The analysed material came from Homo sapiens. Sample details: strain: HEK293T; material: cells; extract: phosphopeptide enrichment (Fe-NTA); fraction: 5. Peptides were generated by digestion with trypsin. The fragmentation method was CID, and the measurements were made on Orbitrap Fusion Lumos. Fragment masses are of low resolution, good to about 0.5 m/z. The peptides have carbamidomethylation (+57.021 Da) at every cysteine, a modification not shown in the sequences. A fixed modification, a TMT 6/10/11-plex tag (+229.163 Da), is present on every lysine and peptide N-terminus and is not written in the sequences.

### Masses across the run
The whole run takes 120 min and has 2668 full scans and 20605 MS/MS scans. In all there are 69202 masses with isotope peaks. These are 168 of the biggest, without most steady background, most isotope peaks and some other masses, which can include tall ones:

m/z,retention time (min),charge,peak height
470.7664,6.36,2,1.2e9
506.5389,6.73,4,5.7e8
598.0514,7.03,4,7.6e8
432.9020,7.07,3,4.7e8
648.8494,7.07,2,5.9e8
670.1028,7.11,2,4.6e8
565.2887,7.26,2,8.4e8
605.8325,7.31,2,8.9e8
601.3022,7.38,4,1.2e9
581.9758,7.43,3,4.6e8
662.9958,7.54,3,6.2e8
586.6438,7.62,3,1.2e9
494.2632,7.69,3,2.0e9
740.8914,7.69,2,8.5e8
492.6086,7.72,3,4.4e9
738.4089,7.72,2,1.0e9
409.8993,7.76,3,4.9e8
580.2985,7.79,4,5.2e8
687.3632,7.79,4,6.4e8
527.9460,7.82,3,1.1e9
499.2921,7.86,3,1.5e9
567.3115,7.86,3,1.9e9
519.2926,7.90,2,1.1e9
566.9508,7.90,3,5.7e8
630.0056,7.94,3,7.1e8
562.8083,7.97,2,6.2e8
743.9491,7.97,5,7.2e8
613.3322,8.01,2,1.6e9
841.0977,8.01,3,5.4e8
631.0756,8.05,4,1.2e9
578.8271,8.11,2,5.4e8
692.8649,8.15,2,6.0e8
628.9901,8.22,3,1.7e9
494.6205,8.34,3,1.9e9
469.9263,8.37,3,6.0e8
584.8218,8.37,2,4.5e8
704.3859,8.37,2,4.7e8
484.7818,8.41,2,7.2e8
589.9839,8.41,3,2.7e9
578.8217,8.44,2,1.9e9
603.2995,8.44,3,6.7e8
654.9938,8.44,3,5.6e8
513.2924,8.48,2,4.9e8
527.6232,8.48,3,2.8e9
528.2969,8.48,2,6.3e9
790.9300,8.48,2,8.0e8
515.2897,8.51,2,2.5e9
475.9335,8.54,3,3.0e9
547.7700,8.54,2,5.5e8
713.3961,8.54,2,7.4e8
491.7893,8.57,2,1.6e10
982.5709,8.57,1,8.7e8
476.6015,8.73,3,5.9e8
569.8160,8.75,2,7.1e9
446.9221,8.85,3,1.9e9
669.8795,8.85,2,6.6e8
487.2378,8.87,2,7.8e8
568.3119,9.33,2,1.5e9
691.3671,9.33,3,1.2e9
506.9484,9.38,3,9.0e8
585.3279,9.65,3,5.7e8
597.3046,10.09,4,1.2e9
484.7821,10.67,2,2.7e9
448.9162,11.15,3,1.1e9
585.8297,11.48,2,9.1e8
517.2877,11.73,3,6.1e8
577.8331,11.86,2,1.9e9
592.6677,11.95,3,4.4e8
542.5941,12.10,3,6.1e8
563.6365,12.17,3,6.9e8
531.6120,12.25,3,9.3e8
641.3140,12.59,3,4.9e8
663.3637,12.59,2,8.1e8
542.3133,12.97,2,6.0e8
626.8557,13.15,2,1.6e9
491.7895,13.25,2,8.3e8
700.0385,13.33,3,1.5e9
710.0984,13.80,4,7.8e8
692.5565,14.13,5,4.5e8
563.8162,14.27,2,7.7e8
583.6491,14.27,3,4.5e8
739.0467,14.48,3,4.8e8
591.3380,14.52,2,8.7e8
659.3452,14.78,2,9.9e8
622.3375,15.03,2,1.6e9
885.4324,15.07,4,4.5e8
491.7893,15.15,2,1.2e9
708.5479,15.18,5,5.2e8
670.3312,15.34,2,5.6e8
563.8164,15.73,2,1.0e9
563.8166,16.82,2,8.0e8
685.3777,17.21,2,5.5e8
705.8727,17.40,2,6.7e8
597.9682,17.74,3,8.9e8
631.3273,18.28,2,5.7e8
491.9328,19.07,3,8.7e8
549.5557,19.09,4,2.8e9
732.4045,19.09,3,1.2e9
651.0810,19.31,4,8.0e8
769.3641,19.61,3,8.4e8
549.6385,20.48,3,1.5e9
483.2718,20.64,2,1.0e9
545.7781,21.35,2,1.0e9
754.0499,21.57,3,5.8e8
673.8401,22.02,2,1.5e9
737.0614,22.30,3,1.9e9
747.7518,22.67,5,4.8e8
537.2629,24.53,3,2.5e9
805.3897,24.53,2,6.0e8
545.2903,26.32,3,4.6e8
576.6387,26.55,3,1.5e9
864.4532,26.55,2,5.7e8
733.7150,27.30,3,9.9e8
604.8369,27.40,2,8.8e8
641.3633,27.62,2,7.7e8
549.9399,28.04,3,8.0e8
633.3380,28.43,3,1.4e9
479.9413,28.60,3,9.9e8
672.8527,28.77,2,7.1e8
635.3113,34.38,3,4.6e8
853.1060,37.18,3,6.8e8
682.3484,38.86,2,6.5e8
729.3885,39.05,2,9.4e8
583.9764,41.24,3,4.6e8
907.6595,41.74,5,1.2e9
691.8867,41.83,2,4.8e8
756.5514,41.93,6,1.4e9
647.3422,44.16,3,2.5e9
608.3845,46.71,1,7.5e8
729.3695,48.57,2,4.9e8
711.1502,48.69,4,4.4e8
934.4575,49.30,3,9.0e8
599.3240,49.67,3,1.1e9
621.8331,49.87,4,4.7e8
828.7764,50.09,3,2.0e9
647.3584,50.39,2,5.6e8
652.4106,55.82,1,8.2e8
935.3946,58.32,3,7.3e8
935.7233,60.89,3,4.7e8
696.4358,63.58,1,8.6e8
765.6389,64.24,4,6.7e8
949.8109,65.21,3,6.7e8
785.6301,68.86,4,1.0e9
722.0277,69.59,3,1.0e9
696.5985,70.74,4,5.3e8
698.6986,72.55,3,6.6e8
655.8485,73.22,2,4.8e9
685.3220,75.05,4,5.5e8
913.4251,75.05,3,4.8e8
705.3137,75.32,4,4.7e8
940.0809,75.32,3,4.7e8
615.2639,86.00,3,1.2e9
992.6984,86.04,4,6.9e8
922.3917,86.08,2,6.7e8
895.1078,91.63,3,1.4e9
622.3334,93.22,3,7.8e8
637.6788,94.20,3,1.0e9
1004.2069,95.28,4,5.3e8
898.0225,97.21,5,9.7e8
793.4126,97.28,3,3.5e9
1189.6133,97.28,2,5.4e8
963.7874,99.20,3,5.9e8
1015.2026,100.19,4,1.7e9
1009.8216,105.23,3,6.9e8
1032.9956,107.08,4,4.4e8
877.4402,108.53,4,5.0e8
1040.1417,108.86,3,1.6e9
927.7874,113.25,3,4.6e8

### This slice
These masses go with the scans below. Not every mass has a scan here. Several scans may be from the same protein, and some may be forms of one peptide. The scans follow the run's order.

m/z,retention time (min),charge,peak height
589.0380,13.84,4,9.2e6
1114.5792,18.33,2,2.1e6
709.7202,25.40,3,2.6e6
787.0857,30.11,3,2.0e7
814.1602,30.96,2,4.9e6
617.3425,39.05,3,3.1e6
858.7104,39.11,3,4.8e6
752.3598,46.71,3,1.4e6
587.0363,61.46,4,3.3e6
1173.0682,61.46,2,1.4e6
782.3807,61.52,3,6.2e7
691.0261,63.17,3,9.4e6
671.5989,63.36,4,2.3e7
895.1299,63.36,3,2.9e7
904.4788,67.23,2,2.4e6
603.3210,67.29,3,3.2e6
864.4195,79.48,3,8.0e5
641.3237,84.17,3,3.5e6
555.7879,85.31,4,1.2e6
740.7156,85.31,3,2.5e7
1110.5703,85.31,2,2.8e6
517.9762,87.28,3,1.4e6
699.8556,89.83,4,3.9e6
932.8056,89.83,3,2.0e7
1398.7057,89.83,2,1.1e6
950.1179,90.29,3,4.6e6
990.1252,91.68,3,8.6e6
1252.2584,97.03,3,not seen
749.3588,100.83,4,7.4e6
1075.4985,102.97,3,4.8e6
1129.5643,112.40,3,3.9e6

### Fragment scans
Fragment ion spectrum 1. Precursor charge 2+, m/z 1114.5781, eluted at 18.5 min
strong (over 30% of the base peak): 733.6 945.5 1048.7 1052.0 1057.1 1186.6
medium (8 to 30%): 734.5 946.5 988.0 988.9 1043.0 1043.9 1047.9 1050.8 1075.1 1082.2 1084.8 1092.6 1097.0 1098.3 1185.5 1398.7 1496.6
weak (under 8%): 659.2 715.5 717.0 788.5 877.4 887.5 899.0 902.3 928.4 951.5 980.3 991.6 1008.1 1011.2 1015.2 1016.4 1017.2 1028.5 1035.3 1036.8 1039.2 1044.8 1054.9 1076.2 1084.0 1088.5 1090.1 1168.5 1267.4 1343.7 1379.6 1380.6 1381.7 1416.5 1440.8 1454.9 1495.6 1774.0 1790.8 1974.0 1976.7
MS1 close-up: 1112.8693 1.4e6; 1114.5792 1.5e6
Ion assignments:
ion	m/z
y2 +KK	733.6
y4 +PD	945.5
y8	1440.8
b3 +HEY	659.2
b4 +E	788.5
b9	1380.6
b10 +D	1495.6
y2-H2O	715.5
y5-H3PO4	1028.5
b8-H3PO4	1185.5
y2 isotope	734.5
y4 isotope	946.5
b9 isotope	1381.7
Candidate: HEYELNST[Phospho]PDKK
Estimated probability: 90%
Other contenders: HEYELNS[Phospho]TPDKK 10%
The fragments leave the site open.
From: Protein TASOR (TASOR, Q9UK61)

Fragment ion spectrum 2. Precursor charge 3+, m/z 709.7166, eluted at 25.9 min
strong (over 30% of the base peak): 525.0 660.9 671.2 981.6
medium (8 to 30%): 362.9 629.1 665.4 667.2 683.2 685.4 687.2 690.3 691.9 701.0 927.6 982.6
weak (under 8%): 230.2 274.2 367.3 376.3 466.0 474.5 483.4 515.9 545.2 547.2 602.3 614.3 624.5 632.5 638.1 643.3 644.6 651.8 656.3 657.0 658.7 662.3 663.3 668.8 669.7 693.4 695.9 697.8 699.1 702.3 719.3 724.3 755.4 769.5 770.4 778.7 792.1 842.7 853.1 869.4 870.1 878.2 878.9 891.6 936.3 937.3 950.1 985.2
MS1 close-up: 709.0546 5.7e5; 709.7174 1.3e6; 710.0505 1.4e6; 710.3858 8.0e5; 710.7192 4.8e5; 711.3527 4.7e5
Ion assignments:
ion	m/z
y2 +VR	274.2
y5 +AAE	545.2
y7 +PI	755.4
y9 +PE	981.6
b1 +H	367.3
b2^2 +K	362.9
b8^2	687.2
b10^2 +PI	792.1
b13^2 +AAE	927.6
b6-H3PO4^2	525.0
b8-H3PO4^2	638.1
b11-H3PO4^2	778.7
y9 isotope	982.6
Candidate: HKPGST[Phospho]PEPIAAEVR
Estimated probability: 95%
Other contenders: none
From: Kinetochore-associated protein 1 (KNTC1, P50748)

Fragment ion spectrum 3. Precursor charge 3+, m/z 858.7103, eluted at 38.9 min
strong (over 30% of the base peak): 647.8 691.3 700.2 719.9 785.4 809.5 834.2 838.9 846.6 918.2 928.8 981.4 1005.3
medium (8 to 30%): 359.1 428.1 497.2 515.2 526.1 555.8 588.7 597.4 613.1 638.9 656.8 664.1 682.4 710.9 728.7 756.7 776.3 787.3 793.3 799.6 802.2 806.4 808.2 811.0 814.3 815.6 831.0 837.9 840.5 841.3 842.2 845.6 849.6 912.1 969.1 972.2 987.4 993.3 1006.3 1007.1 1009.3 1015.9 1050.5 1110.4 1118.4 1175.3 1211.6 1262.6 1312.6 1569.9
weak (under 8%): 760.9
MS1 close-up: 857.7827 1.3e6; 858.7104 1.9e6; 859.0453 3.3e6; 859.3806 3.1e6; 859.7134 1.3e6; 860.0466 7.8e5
Ion assignments:
ion	m/z
y3 +PSR	359.1
y4 +S[Phospho]	526.1
y5 +S	613.1
y8 +SMS	918.2
y9 +S	1005.3
y10 +I	1118.4
y11 +G	1175.3
y11^2	588.7
y13^2 +TS	682.4
b5	793.3
b7 +TD	1009.3
b8 +T	1110.4
b8^2	555.8
b9 +T	1211.6
b10 +T	1312.6
b12^2 +SG	728.7
b13^2 +I	785.4
b17^2	981.4
b11-H2O^2	691.3
b12-H2O^2	719.9
b16-H2O^2	928.8
b18-H2O^2	1015.9
y4-H3PO4 or b2-NH3	428.1
y5-H3PO4 or b3-NH3	515.2
y6 or b11^2	700.2
b5-NH3 or b13-H2O^2	776.3
y9 isotope	1006.3
Candidate: SQSFNTDTTTSGISSMSSS[Phospho]PSR
Estimated probability: 85%
Other contenders: SQSFNTDTTTSGISSMSSSPS[Phospho]R 10%; SQSFNTDTTTSGISSMSS[Phospho]SPSR 5%
The fragments leave the site open.
From: Rapamycin-insensitive companion of mTOR (RICTOR, Q6R327)

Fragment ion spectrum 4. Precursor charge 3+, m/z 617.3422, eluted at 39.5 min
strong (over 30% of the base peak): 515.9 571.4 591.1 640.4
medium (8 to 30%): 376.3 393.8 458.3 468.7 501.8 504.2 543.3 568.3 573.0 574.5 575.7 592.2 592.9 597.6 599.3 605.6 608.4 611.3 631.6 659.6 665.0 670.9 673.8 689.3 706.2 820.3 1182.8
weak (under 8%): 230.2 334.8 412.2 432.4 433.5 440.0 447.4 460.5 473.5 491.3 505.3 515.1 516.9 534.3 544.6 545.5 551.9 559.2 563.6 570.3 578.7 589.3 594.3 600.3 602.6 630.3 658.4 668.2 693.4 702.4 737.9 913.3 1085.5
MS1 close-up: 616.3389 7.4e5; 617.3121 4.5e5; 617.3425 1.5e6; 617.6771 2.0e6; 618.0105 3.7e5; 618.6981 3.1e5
Ion assignments:
ion	m/z
y1 +K	376.3
y2 +A	447.4
y3 +G	504.2
y4 +S	591.1
y5 +D	706.2
y6 +N	820.3
y9 +VS[Dehydrated]P	1085.5
y10 +P	1182.8
y11^2 +P	640.4
b3 +GGN	458.3
b4 +L	571.4
b5 +P	668.2
b9^2	515.9
b10^2 +N	573.0
b11^2 +D	630.3
b12^2 +S	673.8
b13^2 +G	702.4
b14^2 +A	737.9
y5-NH3	689.3
b12-H2O^2	665.0
b13-H2O^2	693.4
y9^2 or a4	543.3
parent-H2O^3	611.3
y3 isotope	505.3
y4 isotope	592.2
Candidate: GGNLPPVS[Dehydrated]PNDSGAK
Estimated probability: 85%
Other contenders: none
From: Protein TASOR (TASOR, Q9UK61)

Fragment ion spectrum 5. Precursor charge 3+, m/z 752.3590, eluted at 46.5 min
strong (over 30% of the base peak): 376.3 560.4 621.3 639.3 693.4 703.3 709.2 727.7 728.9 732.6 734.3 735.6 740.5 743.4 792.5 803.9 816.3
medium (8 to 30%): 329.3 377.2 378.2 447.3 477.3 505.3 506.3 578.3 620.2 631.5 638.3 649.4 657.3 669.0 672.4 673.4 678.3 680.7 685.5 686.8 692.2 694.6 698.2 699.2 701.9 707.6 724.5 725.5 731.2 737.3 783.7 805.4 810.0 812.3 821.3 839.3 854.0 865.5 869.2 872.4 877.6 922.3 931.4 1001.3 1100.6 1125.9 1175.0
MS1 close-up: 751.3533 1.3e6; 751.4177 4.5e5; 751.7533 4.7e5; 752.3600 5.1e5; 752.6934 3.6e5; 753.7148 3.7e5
Ion assignments:
ion	m/z
y1 +K	376.3
y2 +T	477.3
y4 +AT	649.4
y5 +Y	812.3
y12^2	727.7
b6	872.4
b7 +E	1001.3
b8 +V	1100.6
b13^2	803.9
b14^2 +A	839.3
y4-H2O	631.5
b5-H3PO4	703.3
y3 or y9^2	578.3
y1 isotope	377.2
Candidate: DSMS[Phospho]AAEVGTGQYATTK
Estimated probability: 55%
Other contenders: DS[Phospho]MSAAEVGTGQYATTK 45%
The fragments leave the site open.
From: Isoform 2 of Band 4.1-like protein 3 (EPB41L3, Q9Y2J2-2) (or a close relative)

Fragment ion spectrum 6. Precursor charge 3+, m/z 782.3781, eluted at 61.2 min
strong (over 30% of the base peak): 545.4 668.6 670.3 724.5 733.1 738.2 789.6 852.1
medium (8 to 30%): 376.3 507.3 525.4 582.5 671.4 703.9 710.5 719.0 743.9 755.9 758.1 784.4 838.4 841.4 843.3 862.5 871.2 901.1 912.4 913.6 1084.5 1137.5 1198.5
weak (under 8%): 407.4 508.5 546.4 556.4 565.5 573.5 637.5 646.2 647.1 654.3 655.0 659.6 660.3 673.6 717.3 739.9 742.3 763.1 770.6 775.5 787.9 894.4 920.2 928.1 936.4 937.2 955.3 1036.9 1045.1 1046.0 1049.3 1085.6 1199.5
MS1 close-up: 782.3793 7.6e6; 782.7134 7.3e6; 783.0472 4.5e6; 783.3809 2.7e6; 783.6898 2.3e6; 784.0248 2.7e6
Ion assignments:
ion	m/z
y1 +K	376.3
y2 +M	507.3
y3 +Y	670.3
y5 +EI	912.4
y6^2 +H	525.4
y8^2 +EN	647.1
y9^2 +N	703.9
y13^2	901.1
b3 +SLD	545.4
b11^2	717.3
b13^2 +EI	838.4
y5-H2O	894.4
y11-H3PO4^2	787.9
y13-H3PO4^2	852.1
b6-H3PO4	742.3
b7-H3PO4	841.4
b9-H3PO4	1084.5
b10-H3PO4	1198.5
b11-H3PO4^2	668.6
b12-H3PO4^2	733.1
b13-H3PO4^2	789.6
b14-H3PO4^2	871.2
b15-H3PO4^2	936.4
y2 isotope	508.5
b3 isotope	546.4
y3 isotope	671.4
b9-H3PO4 isotope	1085.6
b10-H3PO4 isotope	1199.5
Candidate: SLDGAS[Phospho]VNENHEIYMK
Estimated probability: 99%
Other contenders: none
From: Isoform 2 of Band 4.1-like protein 3 (EPB41L3, Q9Y2J2-2) (or a close relative)

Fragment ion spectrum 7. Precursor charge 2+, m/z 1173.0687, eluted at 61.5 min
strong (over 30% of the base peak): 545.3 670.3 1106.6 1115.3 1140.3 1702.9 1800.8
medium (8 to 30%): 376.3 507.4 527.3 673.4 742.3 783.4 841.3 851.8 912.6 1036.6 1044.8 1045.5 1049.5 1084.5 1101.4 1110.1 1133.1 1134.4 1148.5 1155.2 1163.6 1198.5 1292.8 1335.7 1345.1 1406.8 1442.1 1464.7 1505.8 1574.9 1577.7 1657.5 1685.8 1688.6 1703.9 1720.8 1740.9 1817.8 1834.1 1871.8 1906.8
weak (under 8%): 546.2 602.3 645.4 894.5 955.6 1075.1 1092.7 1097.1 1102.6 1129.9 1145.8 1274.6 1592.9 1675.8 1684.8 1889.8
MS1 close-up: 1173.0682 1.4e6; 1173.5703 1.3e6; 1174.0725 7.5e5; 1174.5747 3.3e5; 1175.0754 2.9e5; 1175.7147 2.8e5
Same neutral mass as scan 6, at another charge and at about the same time. Shared peaks include that scan's b3, y1, y2, y3 and y5.
Ion assignments:
ion	m/z
y1 +K	376.3
y2 +M	507.4
y3 +Y	670.3
y4 +I	783.4
y5 +E	912.6
y6 +H	1049.5
y7 +N	1163.6
y9 +NE	1406.8
y10 +V	1505.8
y13 +GAS[Phospho]	1800.8
b3 +SLD	545.3
b4 +G	602.3
b5 +A	673.4
b13	1675.8
y5-H2O	894.5
y8-H2O	1274.6
y11-H3PO4	1574.9
y13-H3PO4	1702.9
y13-H3PO4^2	851.8
y14-H3PO4	1817.8
b3-H2O	527.3
b6-H3PO4	742.3
b7-H3PO4	841.3
b8-H3PO4	955.6
b9-H3PO4	1084.5
b10-H3PO4	1198.5
b11-H3PO4	1335.7
b12-H3PO4	1464.7
b13-H3PO4	1577.7
b14-H3PO4	1740.9
b15-H3PO4	1871.8
a5	645.4
b3 isotope	546.2
y13-H3PO4 isotope	1703.9
Candidate: SLDGAS[Phospho]VNENHEIYMK
Estimated probability: 99%
Other contenders: none
From: Isoform 2 of Band 4.1-like protein 3 (EPB41L3, Q9Y2J2-2) (or a close relative)

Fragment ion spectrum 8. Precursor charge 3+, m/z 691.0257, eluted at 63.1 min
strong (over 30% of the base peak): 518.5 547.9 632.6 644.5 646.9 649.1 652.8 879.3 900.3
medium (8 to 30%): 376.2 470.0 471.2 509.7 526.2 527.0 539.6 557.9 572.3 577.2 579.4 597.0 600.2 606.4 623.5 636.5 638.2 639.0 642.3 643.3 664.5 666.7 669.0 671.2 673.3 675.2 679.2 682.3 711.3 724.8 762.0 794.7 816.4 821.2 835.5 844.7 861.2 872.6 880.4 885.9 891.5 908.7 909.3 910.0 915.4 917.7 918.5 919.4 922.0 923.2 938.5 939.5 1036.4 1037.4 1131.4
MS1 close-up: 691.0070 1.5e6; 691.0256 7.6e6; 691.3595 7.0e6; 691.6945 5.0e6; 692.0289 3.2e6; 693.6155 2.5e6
Ion assignments:
ion	m/z
y5	711.3
y7 +PA	879.3
y8^2 +R	518.5
y10^2 +ID	632.6
b7	1036.4
b7-H3PO4^2	470.0
b8-H3PO4^2	547.9
b12-H3PO4^2	762.0
b13-H3PO4^2	835.5
b14-H3PO4^2	900.3
y7 isotope	880.4
b7 isotope	1037.4
Candidate: RAS[Phospho]ALIDRPAPYFER
Estimated probability: 85%
Other contenders: none
From: Isoform 2 of Band 4.1-like protein 3 (EPB41L3, Q9Y2J2-2) (or a close relative)

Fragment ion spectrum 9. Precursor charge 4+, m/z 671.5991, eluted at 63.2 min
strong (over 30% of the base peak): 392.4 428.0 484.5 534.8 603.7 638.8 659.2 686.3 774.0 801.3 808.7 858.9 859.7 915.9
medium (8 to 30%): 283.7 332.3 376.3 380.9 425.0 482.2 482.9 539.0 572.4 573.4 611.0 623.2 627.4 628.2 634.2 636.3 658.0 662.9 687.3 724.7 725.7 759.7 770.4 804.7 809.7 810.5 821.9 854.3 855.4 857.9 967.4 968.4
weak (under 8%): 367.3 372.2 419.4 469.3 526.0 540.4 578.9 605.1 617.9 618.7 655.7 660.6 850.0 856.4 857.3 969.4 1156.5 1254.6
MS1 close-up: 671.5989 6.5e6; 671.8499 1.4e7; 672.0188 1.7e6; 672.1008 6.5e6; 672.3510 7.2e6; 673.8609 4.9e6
Ion assignments:
ion	m/z
y1 +K	376.3
y2^2 +K	367.3
y3^2 +D	425.0
y4^2 +D	482.2
y5^2 +L	539.0
y8^2 +DQE	724.7
y9^2 +S[Phospho]	808.7
y10^2 +T	858.9
y11^2 +I	915.9
y11^3	611.0
b4	572.4
b5 +N	686.3
b6^2 +P	392.4
b7 +A	854.3
b8 +I	967.4
b9^2 +T	534.8
b13^2	804.7
y9-H3PO4^2	759.7
y10-H2O^2	850.0
y10-H3PO4^3	540.4
b9-H2O^2	526.0
b5 isotope	687.3
b7 isotope	855.4
Candidate: GGIDNPAITS[Phospho]DQELDDKK
Estimated probability: 95%
Other contenders: none
From: Rho GTPase-activating protein 5 (ARHGAP5, Q13017)

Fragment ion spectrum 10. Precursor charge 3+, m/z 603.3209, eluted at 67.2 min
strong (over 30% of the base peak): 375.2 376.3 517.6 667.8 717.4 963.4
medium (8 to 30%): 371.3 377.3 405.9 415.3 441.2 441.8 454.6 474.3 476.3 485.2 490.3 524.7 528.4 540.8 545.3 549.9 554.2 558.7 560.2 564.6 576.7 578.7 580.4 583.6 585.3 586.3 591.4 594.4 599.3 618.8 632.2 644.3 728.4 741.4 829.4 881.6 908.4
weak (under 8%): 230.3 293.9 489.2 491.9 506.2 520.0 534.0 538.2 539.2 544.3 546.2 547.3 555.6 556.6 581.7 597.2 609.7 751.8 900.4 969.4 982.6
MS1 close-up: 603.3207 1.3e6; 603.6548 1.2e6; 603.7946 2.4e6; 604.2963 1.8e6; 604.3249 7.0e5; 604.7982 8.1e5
Ion assignments:
ion	m/z
y3 +SLR	375.2
y4 +V	474.3
y5 +A	545.3
y6 +V	644.3
y7 +P	741.4
y7^2	371.3
y8 +S[Phospho]	908.4
y8^2	454.6
y9^2 +A	490.3
y10^2 +T	540.8
b2 +QG	415.3
b3 +L	528.4
b4 +A	599.3
b5 +E	728.4
b6 +T	829.4
b7 +A	900.4
b11^2	667.8
b12^2 +V	717.4
y8-H3PO4^2	405.9
y9-H3PO4^2	441.2
y10-H3PO4	982.6
y10-H3PO4^2	491.9
b8-H3PO4^2	485.2
b9-H3PO4^2	534.0
b11-H3PO4^2	618.8
y5 isotope	546.2
Candidate: QGLAETAS[Phospho]PVAVSLR
Estimated probability: 98%
Other contenders: none
From: Pericentriolar material 1 protein (PCM1, Q15154)

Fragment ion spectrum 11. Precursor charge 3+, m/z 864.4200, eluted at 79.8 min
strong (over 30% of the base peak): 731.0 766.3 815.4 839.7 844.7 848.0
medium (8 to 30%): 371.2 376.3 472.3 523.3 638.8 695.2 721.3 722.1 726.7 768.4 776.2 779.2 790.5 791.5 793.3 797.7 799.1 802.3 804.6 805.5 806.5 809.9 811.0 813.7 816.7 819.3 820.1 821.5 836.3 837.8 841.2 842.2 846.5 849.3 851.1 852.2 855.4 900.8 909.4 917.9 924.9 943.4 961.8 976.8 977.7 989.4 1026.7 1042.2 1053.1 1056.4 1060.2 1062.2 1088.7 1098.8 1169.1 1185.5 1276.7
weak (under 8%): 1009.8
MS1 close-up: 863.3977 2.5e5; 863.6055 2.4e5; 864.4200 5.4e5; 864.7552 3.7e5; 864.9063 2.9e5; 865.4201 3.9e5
Ion assignments:
ion	m/z
y3 +PVR	371.2
y9	989.4
y14^2	768.4
b6	943.4
b7 +L	1056.4
b8 +E	1185.5
b10^2 +QF	731.0
b11^2 +A	766.3
b5-NH3	855.4
b18-H3PO4^2	1062.2
y6 or y15-H3PO4^2	776.2
Candidate: EEQQQALEQFAAAAAHST[Phospho]PVR
Estimated probability: 70%
Other contenders: EEQQQALEQFAAAAAHS[Phospho]TPVR 30%
The fragments leave the site open.
From: Isoform 2 of Band 4.1-like protein 3 (EPB41L3, Q9Y2J2-2) (or a close relative)

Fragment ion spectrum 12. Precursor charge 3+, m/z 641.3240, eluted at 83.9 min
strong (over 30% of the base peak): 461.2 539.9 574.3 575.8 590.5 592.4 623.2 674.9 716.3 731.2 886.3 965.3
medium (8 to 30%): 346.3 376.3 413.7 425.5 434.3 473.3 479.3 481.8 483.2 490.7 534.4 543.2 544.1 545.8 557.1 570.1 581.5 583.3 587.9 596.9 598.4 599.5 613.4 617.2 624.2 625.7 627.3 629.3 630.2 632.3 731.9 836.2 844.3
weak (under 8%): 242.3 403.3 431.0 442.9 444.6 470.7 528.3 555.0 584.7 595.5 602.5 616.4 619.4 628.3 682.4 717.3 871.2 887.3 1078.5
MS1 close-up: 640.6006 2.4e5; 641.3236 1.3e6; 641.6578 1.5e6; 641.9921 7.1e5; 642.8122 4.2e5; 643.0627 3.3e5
Ion assignments:
ion	m/z
y3 +GNR	346.3
y4 +D	461.2
y5 +I	574.3
y7 +AA	716.3
y8 +Q	844.3
y9^2 +L	479.3
y10^2 +E	544.1
b6	836.2
b7 +E	965.3
b8 +L	1078.5
b8^2	539.9
b11^2 +QAA	674.9
b12^2 +I	731.2
y6-H2O	627.3
b8-H3PO4^2	490.7
b9-H3PO4^2	555.0
b10-H3PO4^2	590.5
b11-H3PO4^2	625.7
b12-H3PO4^2	682.4
a3	473.3
b3-H2O or b7^2	483.2
y7 isotope	717.3
Candidate: ALSS[Phospho]PAELQAAIDGNR
Estimated probability: 60%
Other contenders: ALS[Phospho]SPAELQAAIDGNR 40%
The fragments leave the site open.
From: AT-rich interactive domain-containing protein 3B (ARID3B, Q8IVW6)

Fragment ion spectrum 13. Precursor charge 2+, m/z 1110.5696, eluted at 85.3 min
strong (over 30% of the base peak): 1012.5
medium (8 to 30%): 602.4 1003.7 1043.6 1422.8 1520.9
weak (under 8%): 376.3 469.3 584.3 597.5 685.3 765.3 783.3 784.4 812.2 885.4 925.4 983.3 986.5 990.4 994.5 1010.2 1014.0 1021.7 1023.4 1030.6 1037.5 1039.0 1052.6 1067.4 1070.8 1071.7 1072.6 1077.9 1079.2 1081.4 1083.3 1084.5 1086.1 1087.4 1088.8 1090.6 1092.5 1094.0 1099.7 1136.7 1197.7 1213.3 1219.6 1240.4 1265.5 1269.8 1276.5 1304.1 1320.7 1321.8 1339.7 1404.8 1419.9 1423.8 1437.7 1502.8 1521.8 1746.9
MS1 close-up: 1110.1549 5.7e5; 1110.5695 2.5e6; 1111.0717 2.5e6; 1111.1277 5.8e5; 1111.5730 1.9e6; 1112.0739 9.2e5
Ion assignments:
ion	m/z
y1 +K	376.3
y3 +PE	602.4
y6 +TVT[Phospho]	983.3
y7 +T	1084.5
b7	1023.4
b8 +I	1136.7
y4-H3PO4	685.3
y4-H2O	765.3
y5-H3PO4	784.4
y6-H3PO4	885.4
y7-H3PO4	986.5
y8-H3PO4	1099.7
b3-H3PO4	469.3
b4-H3PO4	597.5
b9-H2O	1219.6
b11-H3PO4	1339.7
b11-H2O	1419.9
b12-H3PO4	1520.9
b14-H3PO4	1746.9
b12-H3PO4 isotope	1521.8
Candidate: GIS[Phospho]QTNLITTVT[Phospho]PEK
Estimated probability: 85%
Other contenders: GISQT[Phospho]NLITTVT[Phospho]PEK 10%
The fragments leave the site open.
From: Isoform 2 of Band 4.1-like protein 3 (EPB41L3, Q9Y2J2-2) (or a close relative)

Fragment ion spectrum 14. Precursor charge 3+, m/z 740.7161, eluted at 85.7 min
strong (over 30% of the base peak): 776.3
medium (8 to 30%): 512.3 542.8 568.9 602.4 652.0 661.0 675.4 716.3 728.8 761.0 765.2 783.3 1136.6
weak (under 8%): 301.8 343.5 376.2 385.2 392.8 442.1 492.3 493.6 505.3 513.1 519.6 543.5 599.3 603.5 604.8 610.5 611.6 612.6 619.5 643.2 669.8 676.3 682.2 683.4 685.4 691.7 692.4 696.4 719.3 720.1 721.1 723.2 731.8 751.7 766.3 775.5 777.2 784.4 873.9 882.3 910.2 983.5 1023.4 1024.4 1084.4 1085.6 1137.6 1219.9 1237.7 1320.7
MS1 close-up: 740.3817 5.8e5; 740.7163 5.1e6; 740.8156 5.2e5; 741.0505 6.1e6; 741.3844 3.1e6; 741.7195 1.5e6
Same neutral mass as scan 13, in a different charge state and at about the same time. The peaks in common include scan 13's b7, b8, y1, y3, y6 and y7.
Ion assignments:
ion	m/z
y1 +K	376.2
y2 +E	505.3
y3 +P	602.4
y3^2	301.8
y4 +T[Phospho]	783.3
y5 +V	882.3
y6 +T	983.5
y6^2	492.3
y7 +T	1084.4
y7^2	542.8
y8^2 +I	599.3
b6	910.2
b7 +L	1023.4
b7^2	512.3
b8 +I	1136.6
b8^2	568.9
b9^2 +T	619.5
b11^2 +TV	719.3
y4-H3PO4	685.4
y4-H2O	765.2
b10-H2O^2	661.0
b12-H3PO4^2	761.0
y3 isotope	603.5
b7 isotope	1024.4
b8 isotope	1137.6
Candidate: GIS[Phospho]QTNLITTVT[Phospho]PEK
Estimated probability: 60%
Other contenders: GISQT[Phospho]NLITTVT[Phospho]PEK 35%
The fragments leave the site open.
From: Isoform 2 of Band 4.1-like protein 3 (EPB41L3, Q9Y2J2-2) (or a close relative)

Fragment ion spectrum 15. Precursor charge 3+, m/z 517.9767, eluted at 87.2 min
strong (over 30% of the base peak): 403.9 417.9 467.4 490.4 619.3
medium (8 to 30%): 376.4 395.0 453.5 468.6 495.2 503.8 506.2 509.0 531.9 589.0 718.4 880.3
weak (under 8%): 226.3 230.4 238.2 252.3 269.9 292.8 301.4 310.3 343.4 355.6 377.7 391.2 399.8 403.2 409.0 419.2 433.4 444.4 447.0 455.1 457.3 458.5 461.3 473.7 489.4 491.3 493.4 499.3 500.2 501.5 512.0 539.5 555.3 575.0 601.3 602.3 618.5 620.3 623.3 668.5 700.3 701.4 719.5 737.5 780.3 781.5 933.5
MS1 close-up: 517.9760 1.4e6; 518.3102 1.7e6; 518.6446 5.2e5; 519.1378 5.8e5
Ion assignments: -
Candidate: not identified

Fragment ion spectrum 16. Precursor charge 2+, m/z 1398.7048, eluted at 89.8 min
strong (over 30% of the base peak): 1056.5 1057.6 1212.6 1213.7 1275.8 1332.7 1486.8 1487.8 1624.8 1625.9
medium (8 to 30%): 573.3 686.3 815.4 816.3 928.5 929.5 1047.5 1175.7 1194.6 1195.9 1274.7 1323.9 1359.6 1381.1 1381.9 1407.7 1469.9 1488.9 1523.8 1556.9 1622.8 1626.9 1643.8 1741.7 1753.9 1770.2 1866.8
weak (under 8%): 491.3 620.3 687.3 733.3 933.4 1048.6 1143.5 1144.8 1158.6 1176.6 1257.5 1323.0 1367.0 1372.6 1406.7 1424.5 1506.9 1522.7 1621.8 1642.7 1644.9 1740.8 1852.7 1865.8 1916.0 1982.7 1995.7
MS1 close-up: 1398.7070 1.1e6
Ion assignments:
ion	m/z
y2 +DK	491.3
y3 +E	620.3
y4 +L	733.3
y6 +SL	933.4
y7 +N	1047.5
y8 +Q	1175.7
y9 +V	1274.7
y11 +PD	1486.8
y13 +SS[Phospho]	1740.8
b3 +NTQ	573.3
b4 +I	686.3
b5 +E	815.4
b6 +L	928.5
b7 +Q	1056.5
b8 +S	1143.5
b10 +S[Phospho]P	1407.7
b11 +D	1522.7
b12 +V	1621.8
y8-NH3	1158.6
y10-NH3	1372.6
y13-H3PO4	1642.7
b9-H3PO4	1212.6
b12-H3PO4	1523.8
b4 isotope	687.3
b5 isotope	816.3
b6 isotope	929.5
y7 isotope	1048.6
b7 isotope	1057.6
Candidate: NTQIELQSS[Phospho]PDVQNSLLEDK
Estimated probability: 95%
Other contenders: none
From: Protein TASOR (TASOR, Q9UK61)

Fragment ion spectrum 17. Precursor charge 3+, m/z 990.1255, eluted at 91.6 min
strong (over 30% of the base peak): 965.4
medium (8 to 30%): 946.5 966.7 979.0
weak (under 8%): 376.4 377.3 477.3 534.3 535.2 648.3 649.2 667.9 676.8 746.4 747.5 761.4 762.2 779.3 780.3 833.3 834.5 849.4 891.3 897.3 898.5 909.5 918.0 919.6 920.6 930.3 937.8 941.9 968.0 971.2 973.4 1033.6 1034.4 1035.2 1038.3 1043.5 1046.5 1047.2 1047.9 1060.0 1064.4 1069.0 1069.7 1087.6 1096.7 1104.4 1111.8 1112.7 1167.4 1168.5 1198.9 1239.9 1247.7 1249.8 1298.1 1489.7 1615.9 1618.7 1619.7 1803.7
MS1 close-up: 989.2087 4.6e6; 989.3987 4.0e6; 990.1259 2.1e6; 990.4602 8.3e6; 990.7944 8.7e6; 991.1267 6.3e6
Ion assignments:
ion	m/z
y1 +K	376.4
y2 +T	477.3
y3 +G	534.3
y4 +N	648.3
y5 +M	779.3
b4	746.4
b5 +S	833.3
b6 +P	930.3
b14^2	966.7
y6-NH3	891.3
y15-H3PO4^2	971.2
y3 isotope	535.2
b4 isotope	747.5
Candidate: LQQFSPLS[Phospho]DYEGQEEEMNGTK
Estimated probability: 75%
Other contenders: LQQFSPLSDY[Phospho]EGQEEEMNGTK 10%
The fragments leave the site open.
From: Protein TASOR (TASOR, Q9UK61)

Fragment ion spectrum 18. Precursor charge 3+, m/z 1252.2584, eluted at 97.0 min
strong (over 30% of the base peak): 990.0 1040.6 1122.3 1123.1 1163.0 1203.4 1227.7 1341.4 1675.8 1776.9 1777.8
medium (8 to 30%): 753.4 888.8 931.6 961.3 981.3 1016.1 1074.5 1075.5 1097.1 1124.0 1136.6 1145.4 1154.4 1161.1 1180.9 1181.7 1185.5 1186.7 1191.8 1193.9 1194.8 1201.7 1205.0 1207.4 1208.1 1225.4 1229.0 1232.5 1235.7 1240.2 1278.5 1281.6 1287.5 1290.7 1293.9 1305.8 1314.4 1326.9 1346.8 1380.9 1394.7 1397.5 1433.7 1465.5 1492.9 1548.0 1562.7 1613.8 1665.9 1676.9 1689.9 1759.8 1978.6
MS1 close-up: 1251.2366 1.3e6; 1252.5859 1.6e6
Ion assignments:
ion	m/z
y4	753.4
y9	1394.7
y10 +A	1465.5
y12 +SL	1665.9
y15^2 +PSE	990.0
y16^2 +T	1040.6
y17^2 +L	1097.1
y19^2 +SE	1205.0
y21^2 +SN	1305.8
y22^2 +A	1341.4
y23^2 +I	1397.5
b7	961.3
b8 +I	1074.5
b10 +AS	1232.5
b11 +N	1346.8
b12 +S	1433.7
b13 +E	1562.7
b14 +L	1675.8
b15 +T	1776.9
b15^2	888.8
b21^2	1180.9
b20-H2O^2	1136.6
b9 or b20^2	1145.4
b8 isotope	1075.5
b14 isotope	1676.9
b15 isotope	1777.8
Candidate: SVNSGTWIASNSELTPSESLATT[Phospho]DDETFEK
Estimated probability: 40%
Other contenders: SVNSGTWIASNSELTPSES[Phospho]LATTDDETFEK 20%; SVNSGTWIASNSELTPSESLAT[Phospho]TDDETFEK 10%; SVNSGTWIASNSELTPSESLATTDDET[Phospho]FEK 10%
The fragments leave the site open.
From: Pericentriolar material 1 protein (PCM1, Q15154)

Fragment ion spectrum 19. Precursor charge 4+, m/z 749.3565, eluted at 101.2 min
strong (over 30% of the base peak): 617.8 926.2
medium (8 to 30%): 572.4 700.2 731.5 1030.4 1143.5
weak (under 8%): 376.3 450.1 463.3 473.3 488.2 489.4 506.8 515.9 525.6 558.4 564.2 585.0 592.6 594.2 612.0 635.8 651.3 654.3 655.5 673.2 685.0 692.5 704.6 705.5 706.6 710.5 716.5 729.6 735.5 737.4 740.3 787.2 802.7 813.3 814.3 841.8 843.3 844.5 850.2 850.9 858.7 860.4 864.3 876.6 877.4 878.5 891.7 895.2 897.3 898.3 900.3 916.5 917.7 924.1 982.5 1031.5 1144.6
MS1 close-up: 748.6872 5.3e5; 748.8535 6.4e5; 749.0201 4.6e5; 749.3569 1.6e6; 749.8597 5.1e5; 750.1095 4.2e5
Ion assignments:
ion	m/z
y16^2	926.2
y16^3	617.8
b2 +EE	488.2
b4 +PD	700.2
b5 +S	787.2
b6 +E	916.5
b7 +N	1030.4
b8 +I	1143.5
b8^2	572.4
b7 isotope	1031.5
b8 isotope	1144.6
Candidate: EEPDSENIPQELLSNLGHPES[Phospho]PPR as its M+1 isotope
Estimated probability: 95%
Other contenders: none
From: S-phase kinase-associated protein 2 (SKP2, Q13309)

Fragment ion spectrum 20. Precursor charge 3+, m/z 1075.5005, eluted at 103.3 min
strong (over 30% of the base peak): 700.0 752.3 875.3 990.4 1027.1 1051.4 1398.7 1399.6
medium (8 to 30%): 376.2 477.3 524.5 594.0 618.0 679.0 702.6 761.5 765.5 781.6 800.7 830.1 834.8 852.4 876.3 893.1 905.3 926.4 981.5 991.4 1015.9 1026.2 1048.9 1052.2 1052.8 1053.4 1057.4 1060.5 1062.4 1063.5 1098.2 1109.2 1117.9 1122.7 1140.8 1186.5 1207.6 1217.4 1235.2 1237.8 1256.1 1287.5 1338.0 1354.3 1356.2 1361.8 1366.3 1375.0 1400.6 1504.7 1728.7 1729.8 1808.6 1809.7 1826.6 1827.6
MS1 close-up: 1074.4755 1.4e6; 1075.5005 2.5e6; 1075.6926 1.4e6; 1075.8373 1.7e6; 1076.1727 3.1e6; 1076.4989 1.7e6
Ion assignments:
ion	m/z
y1 +K	376.2
y2 +T	477.3
y6	875.3
y7 +D	990.4
y9 +PV	1186.5
y9^2	594.0
y11 +PD	1398.7
y11^2	700.0
y12^2 +M	765.5
y14^2 +SS	852.4
y15^2 +F	926.4
b8	1287.5
b13	1826.6
b17^2	1117.9
b22^2	1375.0
b7-H3PO4	1060.5
b13-H3PO4	1728.7
y5-NH3 or b10^2	761.5
y6 isotope	876.3
y7 isotope	991.4
y11 isotope	1399.6
b13 isotope	1827.6
Candidate: QFDEES[Phospho]LESFSSMPDPVDPTTVTK
Estimated probability: 50%
Other contenders: QFDEESLES[Phospho]FSSMPDPVDPTTVTK 30%
The fragments leave the site open.
From: Pericentriolar material 1 protein (PCM1, Q15154)

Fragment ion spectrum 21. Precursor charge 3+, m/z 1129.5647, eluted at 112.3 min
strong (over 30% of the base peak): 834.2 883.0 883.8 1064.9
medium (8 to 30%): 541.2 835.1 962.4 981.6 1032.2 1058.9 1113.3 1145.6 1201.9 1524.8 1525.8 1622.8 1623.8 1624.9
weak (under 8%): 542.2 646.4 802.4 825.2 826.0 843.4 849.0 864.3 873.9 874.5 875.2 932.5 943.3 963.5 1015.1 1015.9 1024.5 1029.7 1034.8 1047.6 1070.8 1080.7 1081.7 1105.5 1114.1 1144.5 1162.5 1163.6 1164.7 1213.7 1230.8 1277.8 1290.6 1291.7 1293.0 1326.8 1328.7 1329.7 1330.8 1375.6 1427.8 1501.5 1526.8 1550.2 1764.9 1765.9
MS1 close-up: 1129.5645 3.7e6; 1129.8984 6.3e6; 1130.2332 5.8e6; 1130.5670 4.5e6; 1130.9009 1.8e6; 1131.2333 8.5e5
Ion assignments:
ion	m/z
y8	943.3
y9 +H	1080.7
y11 +PI	1290.6
y15	1764.9
y15^2	883.0
y18^2 +S[Phospho]PV	1064.9
y19^2 +P	1113.3
b6	962.4
b8 +SL	1162.5
b12	1622.8
y16-H3PO4	1765.9
y16-H3PO4^2	883.8
b10-H3PO4	1328.7
b12-H3PO4	1524.8
b3-H3PO4 or y9^2	541.2
y14^2 or y15-H3PO4^2	834.2
b6 isotope	963.5
y9 isotope	1081.7
y11 isotope	1291.7
Candidate: ELS[Phospho]PLISLPS[Phospho]PVPPLS[Phospho]PIHSNQQTLPR
Estimated probability: 70%
Other contenders: ELS[Phospho]PLIS[Phospho]LPSPVPPLS[Phospho]PIHSNQQTLPR 5%
The fragments leave the site open.
From: AF4/FMR2 family member 1 (AFF1, P51825), if the peptide is right

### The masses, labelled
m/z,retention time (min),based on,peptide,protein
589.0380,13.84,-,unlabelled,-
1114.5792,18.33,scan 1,HEYELNST[Phospho]PDKK (site uncertain),TASOR
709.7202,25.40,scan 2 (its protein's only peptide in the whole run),HKPGST[Phospho]PEPIAAEVR,KNTC1 (rests on one peptide)
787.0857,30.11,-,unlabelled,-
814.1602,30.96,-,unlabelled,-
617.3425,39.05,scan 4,GGNLPPVS[Dehydrated]PNDSGAK,TASOR
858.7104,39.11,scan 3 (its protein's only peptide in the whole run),SQSFNTDTTTSGISSMSSS[Phospho]PSR (site uncertain),RICTOR (rests on one peptide)
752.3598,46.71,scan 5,DSMS[Phospho]AAEVGTGQYATTK (site uncertain),EPB41L3 (or a close relative)
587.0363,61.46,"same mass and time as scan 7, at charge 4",SLDGAS[Phospho]VNENHEIYMK,EPB41L3 (or a close relative)
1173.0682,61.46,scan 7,SLDGAS[Phospho]VNENHEIYMK,EPB41L3 (or a close relative)
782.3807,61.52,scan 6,SLDGAS[Phospho]VNENHEIYMK,EPB41L3 (or a close relative)
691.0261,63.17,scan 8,RAS[Phospho]ALIDRPAPYFER,EPB41L3 (or a close relative)
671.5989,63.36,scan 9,GGIDNPAITS[Phospho]DQELDDKK,ARHGAP5
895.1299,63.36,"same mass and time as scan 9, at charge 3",GGIDNPAITS[Phospho]DQELDDKK,ARHGAP5
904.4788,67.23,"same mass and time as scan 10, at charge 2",QGLAETAS[Phospho]PVAVSLR,PCM1
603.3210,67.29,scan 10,QGLAETAS[Phospho]PVAVSLR,PCM1
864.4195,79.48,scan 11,EEQQQALEQFAAAAAHST[Phospho]PVR (site uncertain),EPB41L3 (or a close relative)
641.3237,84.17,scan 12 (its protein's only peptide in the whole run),ALSS[Phospho]PAELQAAIDGNR (site uncertain),ARID3B (rests on one peptide)
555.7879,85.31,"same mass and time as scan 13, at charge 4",GIS[Phospho]QTNLITTVT[Phospho]PEK (site uncertain),EPB41L3 (or a close relative)
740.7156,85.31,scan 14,GIS[Phospho]QTNLITTVT[Phospho]PEK (site uncertain),EPB41L3 (or a close relative)
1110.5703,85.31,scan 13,GIS[Phospho]QTNLITTVT[Phospho]PEK (site uncertain),EPB41L3 (or a close relative)
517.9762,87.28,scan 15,unlabelled,-
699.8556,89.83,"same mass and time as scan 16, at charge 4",NTQIELQSS[Phospho]PDVQNSLLEDK,TASOR
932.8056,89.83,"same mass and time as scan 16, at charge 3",NTQIELQSS[Phospho]PDVQNSLLEDK,TASOR
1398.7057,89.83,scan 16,NTQIELQSS[Phospho]PDVQNSLLEDK,TASOR
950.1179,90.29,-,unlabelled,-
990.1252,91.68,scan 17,LQQFSPLS[Phospho]DYEGQEEEMNGTK (site uncertain),TASOR
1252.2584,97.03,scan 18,SVNSGTWIASNSELTPSESLATT[Phospho]DDETFEK (site uncertain),PCM1
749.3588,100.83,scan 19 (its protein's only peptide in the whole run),EEPDSENIPQELLSNLGHPES[Phospho]PPR as its M+1 isotope,SKP2 (rests on one peptide)
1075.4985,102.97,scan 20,QFDEES[Phospho]LESFSSMPDPVDPTTVTK (site uncertain),PCM1
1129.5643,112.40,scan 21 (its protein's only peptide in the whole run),ELS[Phospho]PLISLPS[Phospho]PVPPLS[Phospho]PIHSNQQTLPR (uncertain),"AFF1, if the peptide is right (rests on one peptide)"

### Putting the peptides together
- Scans 1, 4, 16 and 17: 4 peptides of Protein TASOR (TASOR, Q9UK61). These scans cover residues 629-649, 812-823, 1096-1110 and 1544-1563 of its 1670 residues.
- Scans 5, 6, 7, 8, 11, 13 and 14: 5 peptides of Isoform 2 of Band 4.1-like protein 3 (EPB41L3, Q9Y2J2-2). These scans cover residues 39-59, 418-432 and 443-490 of its 865 residues. Each could also come from a close relative.
- Scans 10, 18 and 20: 3 peptides of Pericentriolar material 1 protein (PCM1, Q15154). These scans cover residues 854-868, 1252-1275 and 1446-1475 of its 2024 residues.